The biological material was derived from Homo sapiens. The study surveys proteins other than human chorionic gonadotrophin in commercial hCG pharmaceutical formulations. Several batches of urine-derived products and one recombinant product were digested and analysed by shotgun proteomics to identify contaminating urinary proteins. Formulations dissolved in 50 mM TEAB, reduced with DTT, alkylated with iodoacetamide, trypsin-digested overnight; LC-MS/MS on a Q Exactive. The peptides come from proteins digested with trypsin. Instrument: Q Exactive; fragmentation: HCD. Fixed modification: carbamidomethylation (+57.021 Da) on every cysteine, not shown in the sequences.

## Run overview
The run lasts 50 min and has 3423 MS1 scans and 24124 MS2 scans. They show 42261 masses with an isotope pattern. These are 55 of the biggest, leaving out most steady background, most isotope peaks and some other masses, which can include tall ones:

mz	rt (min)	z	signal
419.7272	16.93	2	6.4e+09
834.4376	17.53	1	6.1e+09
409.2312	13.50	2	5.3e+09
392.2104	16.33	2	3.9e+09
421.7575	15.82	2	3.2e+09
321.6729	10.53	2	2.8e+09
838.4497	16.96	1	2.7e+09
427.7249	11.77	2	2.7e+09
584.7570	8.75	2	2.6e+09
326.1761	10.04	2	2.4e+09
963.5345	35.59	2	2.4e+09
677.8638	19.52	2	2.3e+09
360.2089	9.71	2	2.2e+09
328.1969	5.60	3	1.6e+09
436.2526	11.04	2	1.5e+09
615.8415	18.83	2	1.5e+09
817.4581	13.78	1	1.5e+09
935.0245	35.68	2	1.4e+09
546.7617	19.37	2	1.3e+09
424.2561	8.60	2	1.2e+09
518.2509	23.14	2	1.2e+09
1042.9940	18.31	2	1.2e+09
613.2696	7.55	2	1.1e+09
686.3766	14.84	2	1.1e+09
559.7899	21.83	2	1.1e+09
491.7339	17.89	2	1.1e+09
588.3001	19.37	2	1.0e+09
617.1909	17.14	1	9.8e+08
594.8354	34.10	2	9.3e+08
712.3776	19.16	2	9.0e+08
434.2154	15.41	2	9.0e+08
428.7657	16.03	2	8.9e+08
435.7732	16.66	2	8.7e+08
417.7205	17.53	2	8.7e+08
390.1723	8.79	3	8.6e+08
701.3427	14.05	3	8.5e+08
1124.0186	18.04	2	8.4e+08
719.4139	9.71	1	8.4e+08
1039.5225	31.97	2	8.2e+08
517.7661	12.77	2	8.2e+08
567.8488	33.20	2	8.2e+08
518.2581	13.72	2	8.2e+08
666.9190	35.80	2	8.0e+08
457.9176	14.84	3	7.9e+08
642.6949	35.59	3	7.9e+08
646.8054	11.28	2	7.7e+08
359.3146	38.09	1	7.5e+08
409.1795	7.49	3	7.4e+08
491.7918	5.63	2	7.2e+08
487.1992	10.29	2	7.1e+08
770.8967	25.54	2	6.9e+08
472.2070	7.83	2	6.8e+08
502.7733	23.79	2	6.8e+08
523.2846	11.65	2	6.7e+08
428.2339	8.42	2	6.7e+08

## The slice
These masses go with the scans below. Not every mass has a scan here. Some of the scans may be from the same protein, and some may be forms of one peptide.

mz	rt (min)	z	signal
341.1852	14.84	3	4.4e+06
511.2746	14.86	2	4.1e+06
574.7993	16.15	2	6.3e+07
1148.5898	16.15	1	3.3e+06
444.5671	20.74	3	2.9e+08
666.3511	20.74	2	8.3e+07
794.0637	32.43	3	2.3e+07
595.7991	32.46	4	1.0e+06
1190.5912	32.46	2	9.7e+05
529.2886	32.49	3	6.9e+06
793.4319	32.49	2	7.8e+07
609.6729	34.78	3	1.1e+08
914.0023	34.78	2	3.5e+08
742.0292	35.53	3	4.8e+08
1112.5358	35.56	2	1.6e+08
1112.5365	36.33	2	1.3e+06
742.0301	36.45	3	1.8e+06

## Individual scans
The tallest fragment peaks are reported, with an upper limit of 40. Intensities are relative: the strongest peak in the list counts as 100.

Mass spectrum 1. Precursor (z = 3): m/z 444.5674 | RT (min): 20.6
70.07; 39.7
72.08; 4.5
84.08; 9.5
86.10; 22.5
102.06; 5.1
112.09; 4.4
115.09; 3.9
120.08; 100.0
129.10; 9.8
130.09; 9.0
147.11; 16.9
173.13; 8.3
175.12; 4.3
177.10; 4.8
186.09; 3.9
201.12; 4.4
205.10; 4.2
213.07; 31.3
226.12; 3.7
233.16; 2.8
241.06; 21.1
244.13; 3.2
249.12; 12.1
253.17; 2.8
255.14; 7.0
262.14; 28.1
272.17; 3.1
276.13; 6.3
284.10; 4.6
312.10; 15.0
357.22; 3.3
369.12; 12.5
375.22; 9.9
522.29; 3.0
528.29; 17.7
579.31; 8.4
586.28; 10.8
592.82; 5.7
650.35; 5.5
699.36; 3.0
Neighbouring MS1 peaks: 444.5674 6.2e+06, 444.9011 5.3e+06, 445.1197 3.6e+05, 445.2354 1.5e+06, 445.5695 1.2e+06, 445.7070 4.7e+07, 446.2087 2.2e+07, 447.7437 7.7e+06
Match: FESIRLPGCPR
Est. probability: 0.99
Competing matches: nothing close
From: Choriogonadotropin subunit beta variant 2 (CGB2, Q6NT52) (or a close relative)
Peak identities: 70.07 [Imm-P], 86.10 [Imm-L/I], 102.06 [Imm-E], 112.09 [Imm-R-17], 120.08 [Imm-F], 173.13 [internal-SI-28], 175.12 [y1], 201.12 [internal-SI], 249.12 [a2], 255.14 [y2-17], 272.17 [y2], 357.22 [internal-SIR], 528.29 [y9(2+)], 586.28 [y5], 592.82 [y10(2+)], 699.36 [y6]

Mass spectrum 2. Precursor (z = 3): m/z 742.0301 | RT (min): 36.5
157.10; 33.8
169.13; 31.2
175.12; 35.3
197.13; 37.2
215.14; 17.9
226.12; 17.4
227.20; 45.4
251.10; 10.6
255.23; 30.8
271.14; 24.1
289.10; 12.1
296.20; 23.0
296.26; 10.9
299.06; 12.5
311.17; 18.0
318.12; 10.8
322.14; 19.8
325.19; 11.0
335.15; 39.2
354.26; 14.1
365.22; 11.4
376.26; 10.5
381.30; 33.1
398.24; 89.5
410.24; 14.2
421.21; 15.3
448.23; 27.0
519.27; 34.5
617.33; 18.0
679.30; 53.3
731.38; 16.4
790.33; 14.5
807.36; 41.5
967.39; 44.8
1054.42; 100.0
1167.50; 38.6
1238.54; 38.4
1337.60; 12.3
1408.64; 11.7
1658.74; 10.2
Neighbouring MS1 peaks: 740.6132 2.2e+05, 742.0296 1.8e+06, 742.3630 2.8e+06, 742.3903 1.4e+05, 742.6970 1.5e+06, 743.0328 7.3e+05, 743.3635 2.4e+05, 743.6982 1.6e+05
Match: GVNPVVSYAVALSCQCALCR
Est. probability: 0.99
Competing matches: nothing close
From: Choriogonadotropin subunit beta variant 2 (CGB2, Q6NT52) (or a close relative)
Peak identities: 157.10 [b2], 169.13 [internal-PV-28], 175.12 [y1], 197.13 [internal-PV], 251.10 [internal-SY], 271.14 [b3], 289.10 [internal-CQ], 296.20 [internal-PVV], 311.17 [internal-VNP], 318.12 [y2-17], 322.14 [internal-SYA], 335.15 [y2], 410.24 [internal-VNPV], 421.21 [internal-VSYA], 448.23 [y3], 519.27 [y4], 617.33 [internal-PVVSYA], 679.30 [y5], 790.33 [y6-17], 807.36 [y6], 967.39 [y7], 1054.42 [y8], 1167.50 [y9], 1238.54 [y10], 1337.60 [y11], 1408.64 [y12], 1658.74 [y14]

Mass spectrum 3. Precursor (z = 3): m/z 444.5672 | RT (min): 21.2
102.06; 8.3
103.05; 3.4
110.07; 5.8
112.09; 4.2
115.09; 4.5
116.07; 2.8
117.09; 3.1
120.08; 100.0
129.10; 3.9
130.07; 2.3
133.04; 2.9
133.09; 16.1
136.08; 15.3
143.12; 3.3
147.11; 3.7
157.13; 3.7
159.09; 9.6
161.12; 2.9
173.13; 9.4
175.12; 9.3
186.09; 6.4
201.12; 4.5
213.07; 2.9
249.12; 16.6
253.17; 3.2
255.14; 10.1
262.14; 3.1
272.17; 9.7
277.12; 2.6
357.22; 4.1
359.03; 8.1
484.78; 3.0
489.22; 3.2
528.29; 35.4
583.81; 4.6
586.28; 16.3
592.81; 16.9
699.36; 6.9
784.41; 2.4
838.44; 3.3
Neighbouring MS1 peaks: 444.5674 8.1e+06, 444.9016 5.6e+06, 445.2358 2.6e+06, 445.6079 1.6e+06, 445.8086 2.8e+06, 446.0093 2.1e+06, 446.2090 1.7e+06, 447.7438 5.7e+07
The same precursor as scan 1. Recurring here: that scan's y1, y2, y5, y6, y9(2+) and y10(2+).
Match: FESIRLPGCPR
Est. probability: 0.99
Competing matches: nothing close
From: Choriogonadotropin subunit beta variant 2 (CGB2, Q6NT52) (or a close relative)
Peak identities: 102.06 [Imm-E], 112.09 [Imm-R-17], 120.08 [Imm-F], 133.04 [Imm-C(cam)], 173.13 [internal-SI-28], 175.12 [y1], 201.12 [internal-SI], 249.12 [a2], 255.14 [y2-17], 272.17 [y2], 277.12 [b2], 357.22 [internal-SIR], 484.78 [y8(2+)], 489.22 [y4], 528.29 [y9(2+)], 583.81 [y10-18(2+)], 586.28 [y5], 592.81 [y10(2+)], 699.36 [y6], 838.44 [y7-17]

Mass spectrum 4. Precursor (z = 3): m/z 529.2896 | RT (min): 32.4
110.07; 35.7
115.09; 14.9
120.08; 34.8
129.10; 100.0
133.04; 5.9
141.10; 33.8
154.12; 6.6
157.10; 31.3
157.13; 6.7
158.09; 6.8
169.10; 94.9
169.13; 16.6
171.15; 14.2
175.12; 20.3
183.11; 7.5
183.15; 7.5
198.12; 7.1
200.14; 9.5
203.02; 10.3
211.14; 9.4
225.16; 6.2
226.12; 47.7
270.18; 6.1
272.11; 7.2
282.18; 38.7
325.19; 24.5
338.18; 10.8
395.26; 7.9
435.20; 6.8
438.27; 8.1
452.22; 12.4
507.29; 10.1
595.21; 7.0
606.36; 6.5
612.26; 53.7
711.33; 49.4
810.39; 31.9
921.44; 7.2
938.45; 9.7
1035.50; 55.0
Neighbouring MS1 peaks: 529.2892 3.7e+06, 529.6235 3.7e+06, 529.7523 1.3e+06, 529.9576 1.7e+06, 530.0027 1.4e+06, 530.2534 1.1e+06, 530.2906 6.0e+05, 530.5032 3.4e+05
Match: GVLPALPQVVCNYR
Est. probability: 0.99
Competing matches: nothing close
From: Choriogonadotropin subunit beta variant 2 (CGB2, Q6NT52) (or a close relative)
Peak identities: 129.10 [a2], 133.04 [Imm-C(cam)], 141.10 [internal-PA-28], 157.10 [b2], 158.09 [y1-17], 169.10 [internal-PA], 175.12 [y1], 183.15 [internal-LP-28], 198.12 [internal-PQ-28], 211.14 [internal-LP], 226.12 [internal-PQ], 270.18 [b3], 282.18 [internal-LPA], 325.19 [internal-PQV], 338.18 [y2], 395.26 [internal-LPAL], 435.20 [y3-17], 438.27 [b5], 452.22 [y3], 507.29 [internal-PALPQ], 606.36 [internal-PALPQV], 612.26 [y4], 711.33 [y5], 810.39 [y6], 921.44 [y7-17], 938.45 [y7], 1035.50 [y8]

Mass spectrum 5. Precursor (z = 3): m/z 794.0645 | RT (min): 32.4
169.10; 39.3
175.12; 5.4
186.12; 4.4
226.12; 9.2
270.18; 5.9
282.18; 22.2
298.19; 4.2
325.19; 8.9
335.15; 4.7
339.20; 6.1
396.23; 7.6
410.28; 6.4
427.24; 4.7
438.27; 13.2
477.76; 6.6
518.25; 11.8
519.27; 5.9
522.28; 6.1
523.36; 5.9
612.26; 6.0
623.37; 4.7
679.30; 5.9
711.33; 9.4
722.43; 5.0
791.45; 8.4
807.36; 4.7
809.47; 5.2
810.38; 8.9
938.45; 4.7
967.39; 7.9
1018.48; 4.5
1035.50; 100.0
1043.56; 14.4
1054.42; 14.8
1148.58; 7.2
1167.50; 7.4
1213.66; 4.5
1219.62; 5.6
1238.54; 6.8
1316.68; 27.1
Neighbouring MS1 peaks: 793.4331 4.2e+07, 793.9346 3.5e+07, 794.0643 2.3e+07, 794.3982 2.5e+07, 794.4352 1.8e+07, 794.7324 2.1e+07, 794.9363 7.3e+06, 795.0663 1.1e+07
Compared with scan 2, the neutral mass is about 156.10 Da heavier. The peaks in common include that scan's y2, y4, y5, y6, y7, y8, y9 and y10. Moved by the same mass: that scan's b3 to 427.24 (b4 here).
Match: RGVNPVVSYAVALSCQCALCR
Est. probability: 0.99
Competing matches: nothing close
From: Choriogonadotropin subunit beta variant 2 (CGB2, Q6NT52) (or a close relative)
Peak identities: 175.12 [y1], 335.15 [y2], 396.23 [b8-18(2+)], 427.24 [b4], 477.76 [b9-18(2+)], 519.27 [y4], 522.28 [b10(2+)], 623.37 [b6], 679.30 [y5], 722.43 [b7], 791.45 [b8-18], 807.36 [y6], 967.39 [y7], 1043.56 [b10], 1054.42 [y8], 1167.50 [y9], 1213.66 [b12], 1238.54 [y10]

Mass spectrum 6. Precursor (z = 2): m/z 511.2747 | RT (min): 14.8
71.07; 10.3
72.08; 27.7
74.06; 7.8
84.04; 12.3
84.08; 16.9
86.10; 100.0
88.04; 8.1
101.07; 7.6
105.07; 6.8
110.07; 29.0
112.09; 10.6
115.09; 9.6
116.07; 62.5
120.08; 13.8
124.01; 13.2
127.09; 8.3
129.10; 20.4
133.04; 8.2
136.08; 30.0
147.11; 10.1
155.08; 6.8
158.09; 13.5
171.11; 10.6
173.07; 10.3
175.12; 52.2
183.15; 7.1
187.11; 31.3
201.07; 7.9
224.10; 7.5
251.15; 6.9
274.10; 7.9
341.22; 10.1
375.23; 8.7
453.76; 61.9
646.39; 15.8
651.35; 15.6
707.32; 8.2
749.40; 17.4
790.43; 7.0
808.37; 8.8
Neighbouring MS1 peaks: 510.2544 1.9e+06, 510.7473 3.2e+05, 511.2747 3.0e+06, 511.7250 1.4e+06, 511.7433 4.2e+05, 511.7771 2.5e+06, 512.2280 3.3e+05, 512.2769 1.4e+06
Match: DVRFESIR
Est. probability: 0.95
Competing matches: nothing close
From: Choriogonadotropin subunit beta variant 2 (CGB2, Q6NT52) (or a close relative)
Peak identities: 72.08 [Imm-V], 84.04 [Imm-E-18], 86.10 [Imm-L/I], 88.04 [a1], 112.09 [Imm-R-17], 120.08 [Imm-F], 158.09 [y1-17], 175.12 [y1], 187.11 [a2], 375.23 [y3], 453.76 [y7(2+)], 651.35 [y5], 790.43 [y6-17]

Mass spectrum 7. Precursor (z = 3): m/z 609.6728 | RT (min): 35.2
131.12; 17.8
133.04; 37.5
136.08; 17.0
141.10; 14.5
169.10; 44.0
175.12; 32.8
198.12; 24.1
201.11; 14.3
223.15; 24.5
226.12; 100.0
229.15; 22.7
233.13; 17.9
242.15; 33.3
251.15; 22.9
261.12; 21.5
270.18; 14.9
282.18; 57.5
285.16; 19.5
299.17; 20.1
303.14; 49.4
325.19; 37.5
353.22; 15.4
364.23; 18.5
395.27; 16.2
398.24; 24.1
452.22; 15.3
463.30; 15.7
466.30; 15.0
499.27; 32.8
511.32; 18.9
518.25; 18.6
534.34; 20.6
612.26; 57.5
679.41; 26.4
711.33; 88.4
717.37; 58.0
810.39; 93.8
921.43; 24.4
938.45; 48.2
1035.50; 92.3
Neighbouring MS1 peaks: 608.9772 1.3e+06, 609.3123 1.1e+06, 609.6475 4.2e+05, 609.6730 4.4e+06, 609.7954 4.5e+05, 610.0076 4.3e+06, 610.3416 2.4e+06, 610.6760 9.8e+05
Against scan 4, the neutral mass is about 241.15 Da heavier. Shared peaks include that scan's y1, y3, y4, y5, y6, y7 and y8. Moved by the same mass: that scan's b2 to 398.24 (b4 here), b3 to 511.32 (b5 here), b5 to 679.41 (b7 here).
Match: LQGVLPALPQVVCNYR
Est. probability: 0.99
Competing matches: nothing close
From: Choriogonadotropin subunit beta variant 2 (CGB2, Q6NT52) (or a close relative)
Peak identities: 133.04 [Imm-C(cam)], 136.08 [Imm-Y], 141.10 [internal-PA-28], 169.10 [internal-PA], 175.12 [y1], 198.12 [internal-PQ-28], 226.12 [internal-PQ], 242.15 [b2], 270.18 [internal-GVL], 282.18 [internal-LPA], 299.17 [b3], 325.19 [internal-PQV], 395.27 [internal-LPAL], 398.24 [b4], 452.22 [y3], 511.32 [b5], 518.25 [y8(2+)], 612.26 [y4], 679.41 [b7], 711.33 [y5], 810.39 [y6], 921.43 [y7-17], 938.45 [y7], 1035.50 [y8]

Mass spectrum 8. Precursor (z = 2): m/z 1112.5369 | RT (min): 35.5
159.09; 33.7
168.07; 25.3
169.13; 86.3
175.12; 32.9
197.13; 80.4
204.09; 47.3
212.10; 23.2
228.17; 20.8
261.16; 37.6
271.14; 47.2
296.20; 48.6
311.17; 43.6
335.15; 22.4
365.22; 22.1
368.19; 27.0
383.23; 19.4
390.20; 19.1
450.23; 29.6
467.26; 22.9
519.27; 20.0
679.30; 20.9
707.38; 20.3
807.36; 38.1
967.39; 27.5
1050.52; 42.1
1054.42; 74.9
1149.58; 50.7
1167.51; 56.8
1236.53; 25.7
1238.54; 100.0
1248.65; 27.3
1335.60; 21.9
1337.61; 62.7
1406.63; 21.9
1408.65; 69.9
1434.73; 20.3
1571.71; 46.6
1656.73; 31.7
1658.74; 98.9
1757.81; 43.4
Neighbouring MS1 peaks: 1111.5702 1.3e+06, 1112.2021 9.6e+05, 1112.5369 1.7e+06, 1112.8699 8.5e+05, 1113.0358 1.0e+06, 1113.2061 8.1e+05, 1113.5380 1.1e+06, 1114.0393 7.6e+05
Same neutral mass as scan 2, in a different charge state. Shared peaks include scan 2's y6, y7, y8, y9, y10, y11, y12 and y14.
Match: GVNPVVSYAVALSCQCALCR
Est. probability: 0.99
Competing matches: nothing close
From: Choriogonadotropin subunit beta variant 2 (CGB2, Q6NT52) (or a close relative)
Peak identities: 169.13 [internal-PV-28], 175.12 [y1], 197.13 [internal-PV], 212.10 [internal-NP], 271.14 [b3], 296.20 [internal-PVV], 311.17 [internal-VNP], 335.15 [y2], 368.19 [b4], 383.23 [internal-PVVS], 450.23 [b5-17], 467.26 [b5], 519.27 [y4], 679.30 [y5], 807.36 [y6], 967.39 [y7], 1054.42 [y8], 1167.51 [y9], 1238.54 [y10], 1337.61 [y11], 1408.65 [y12], 1571.71 [y13], 1658.74 [y14], 1757.81 [y15]

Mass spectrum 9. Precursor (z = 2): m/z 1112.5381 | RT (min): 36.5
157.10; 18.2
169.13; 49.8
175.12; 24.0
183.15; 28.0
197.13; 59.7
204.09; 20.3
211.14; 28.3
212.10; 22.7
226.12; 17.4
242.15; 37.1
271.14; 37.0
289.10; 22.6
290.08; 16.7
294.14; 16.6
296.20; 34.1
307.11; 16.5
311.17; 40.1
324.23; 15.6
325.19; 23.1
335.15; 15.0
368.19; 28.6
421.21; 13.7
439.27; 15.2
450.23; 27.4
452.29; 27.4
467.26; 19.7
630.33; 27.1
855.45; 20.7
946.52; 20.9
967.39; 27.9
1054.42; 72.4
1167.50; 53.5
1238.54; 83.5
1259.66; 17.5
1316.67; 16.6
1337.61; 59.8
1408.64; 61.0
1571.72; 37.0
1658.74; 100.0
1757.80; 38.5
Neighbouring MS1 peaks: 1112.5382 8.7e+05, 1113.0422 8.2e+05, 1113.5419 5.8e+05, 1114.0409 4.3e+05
The same precursor as scan 8. The peaks in common include that scan's y8, y9, y10, y11, y12, y13, y14 and y15.
Match: GVNPVVSYAVALSCQCALCR
Est. probability: 0.99
Competing matches: nothing close
From: Choriogonadotropin subunit beta variant 2 (CGB2, Q6NT52) (or a close relative)
Peak identities: 157.10 [b2], 169.13 [internal-PV-28], 175.12 [y1], 197.13 [internal-PV], 212.10 [internal-NP], 242.15 [internal-AVA], 271.14 [b3], 289.10 [internal-CQ], 296.20 [internal-PVV], 311.17 [internal-VNP], 335.15 [y2], 368.19 [b4], 421.21 [internal-VSYA], 439.27 [a5], 450.23 [b5-17], 467.26 [b5], 967.39 [y7], 1054.42 [y8], 1167.50 [y9], 1238.54 [y10], 1337.61 [y11], 1408.64 [y12], 1571.72 [y13], 1658.74 [y14], 1757.80 [y15]

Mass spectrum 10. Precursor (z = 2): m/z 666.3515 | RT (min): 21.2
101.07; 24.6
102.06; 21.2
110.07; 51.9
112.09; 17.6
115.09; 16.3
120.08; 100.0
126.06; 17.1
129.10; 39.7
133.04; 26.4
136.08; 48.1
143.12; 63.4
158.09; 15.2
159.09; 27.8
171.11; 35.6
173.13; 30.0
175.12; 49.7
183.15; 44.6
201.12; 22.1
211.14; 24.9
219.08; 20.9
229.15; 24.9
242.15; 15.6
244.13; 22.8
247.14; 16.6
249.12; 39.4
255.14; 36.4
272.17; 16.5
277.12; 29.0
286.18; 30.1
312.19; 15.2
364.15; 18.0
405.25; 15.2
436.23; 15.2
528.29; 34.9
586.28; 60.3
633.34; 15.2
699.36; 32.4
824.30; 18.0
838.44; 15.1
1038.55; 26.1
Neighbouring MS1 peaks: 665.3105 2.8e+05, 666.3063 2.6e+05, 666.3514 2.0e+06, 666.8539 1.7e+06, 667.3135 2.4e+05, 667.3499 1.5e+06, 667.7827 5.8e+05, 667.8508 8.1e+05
The same neutral mass as scan 1, at another charge. Shared peaks include that scan's y1, y2, y5, y6 and y9(2+).
Match: FESIRLPGCPR
Est. probability: 0.99
Competing matches: nothing close
From: Choriogonadotropin subunit beta variant 2 (CGB2, Q6NT52) (or a close relative)
Peak identities: 102.06 [Imm-E], 112.09 [Imm-R-17], 120.08 [Imm-F], 133.04 [Imm-C(cam)], 158.09 [y1-17], 173.13 [internal-SI-28], 175.12 [y1], 183.15 [internal-LP-28], 201.12 [internal-SI], 211.14 [internal-LP], 249.12 [a2], 255.14 [y2-17], 272.17 [y2], 277.12 [b2], 364.15 [b3], 528.29 [y9(2+)], 586.28 [y5], 633.34 [b5], 699.36 [y6], 838.44 [y7-17], 1038.55 [y9-17]

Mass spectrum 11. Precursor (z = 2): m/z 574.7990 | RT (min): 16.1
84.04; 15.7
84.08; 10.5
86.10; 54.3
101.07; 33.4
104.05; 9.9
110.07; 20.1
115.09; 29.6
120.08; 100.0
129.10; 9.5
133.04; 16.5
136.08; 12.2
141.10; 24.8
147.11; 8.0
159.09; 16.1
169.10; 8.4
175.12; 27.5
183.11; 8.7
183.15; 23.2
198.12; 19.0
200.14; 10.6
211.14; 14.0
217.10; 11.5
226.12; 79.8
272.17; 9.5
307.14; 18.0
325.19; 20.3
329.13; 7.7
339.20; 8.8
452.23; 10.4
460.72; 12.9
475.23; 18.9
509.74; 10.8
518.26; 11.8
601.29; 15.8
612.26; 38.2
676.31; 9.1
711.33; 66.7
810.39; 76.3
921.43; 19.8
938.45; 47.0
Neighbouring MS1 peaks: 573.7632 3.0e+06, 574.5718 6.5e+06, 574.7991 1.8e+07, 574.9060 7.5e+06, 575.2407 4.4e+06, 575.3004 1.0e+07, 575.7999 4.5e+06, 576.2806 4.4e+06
Against scan 4, the neutral mass is about 437.26 Da lighter. Shared peaks include scan 4's y1, y3, y4, y5, y6 and y7.
Match: LPQVVCNYR
Est. probability: 0.99
Competing matches: nothing close
From: Choriogonadotropin subunit beta variant 2 (CGB2, Q6NT52) (or a close relative)
Peak identities: 84.04 [Imm-Q-17], 86.10 [Imm-L/I], 101.07 [Imm-Q], 133.04 [Imm-C(cam)], 136.08 [Imm-Y], 175.12 [y1], 183.15 [a2], 198.12 [internal-PQ-28], 211.14 [b2], 226.12 [internal-PQ], 325.19 [internal-PQV], 339.20 [b3], 452.23 [y3], 509.74 [y8-17(2+)], 518.26 [y8(2+)], 612.26 [y4], 711.33 [y5], 810.39 [y6], 921.43 [y7-17], 938.45 [y7]

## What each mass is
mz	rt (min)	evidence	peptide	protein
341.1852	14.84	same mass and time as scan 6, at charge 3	DVRFESIR	CGB2 (or a close relative)
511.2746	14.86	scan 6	DVRFESIR	CGB2 (or a close relative)
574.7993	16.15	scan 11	LPQVVCNYR	CGB2 (or a close relative)
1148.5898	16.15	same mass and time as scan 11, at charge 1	LPQVVCNYR	CGB2 (or a close relative)
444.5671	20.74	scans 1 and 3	FESIRLPGCPR	CGB2 (or a close relative)
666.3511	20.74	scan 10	FESIRLPGCPR	CGB2 (or a close relative)
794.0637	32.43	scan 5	RGVNPVVSYAVALSCQCALCR	CGB2 (or a close relative)
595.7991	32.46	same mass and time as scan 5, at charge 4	RGVNPVVSYAVALSCQCALCR	CGB2 (or a close relative)
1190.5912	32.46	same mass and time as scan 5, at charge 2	RGVNPVVSYAVALSCQCALCR	CGB2 (or a close relative)
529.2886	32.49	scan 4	GVLPALPQVVCNYR	CGB2 (or a close relative)
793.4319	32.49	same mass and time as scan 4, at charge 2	GVLPALPQVVCNYR	CGB2 (or a close relative)
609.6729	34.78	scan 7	LQGVLPALPQVVCNYR	CGB2 (or a close relative)
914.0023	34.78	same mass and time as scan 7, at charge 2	LQGVLPALPQVVCNYR	CGB2 (or a close relative)
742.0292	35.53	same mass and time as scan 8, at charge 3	GVNPVVSYAVALSCQCALCR	CGB2 (or a close relative)
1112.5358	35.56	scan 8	GVNPVVSYAVALSCQCALCR	CGB2 (or a close relative)
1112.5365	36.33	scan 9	GVNPVVSYAVALSCQCALCR	CGB2 (or a close relative)
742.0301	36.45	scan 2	GVNPVVSYAVALSCQCALCR	CGB2 (or a close relative)

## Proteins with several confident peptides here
- Scans 1, 2, 3, 4, 5, 6, 7, 8, 9, 10 and 11: 7 peptides of Choriogonadotropin subunit beta variant 2 (CGB2, Q6NT52). These scans cover residues 63-112 of its 163 residues. Each could also come from a close relative.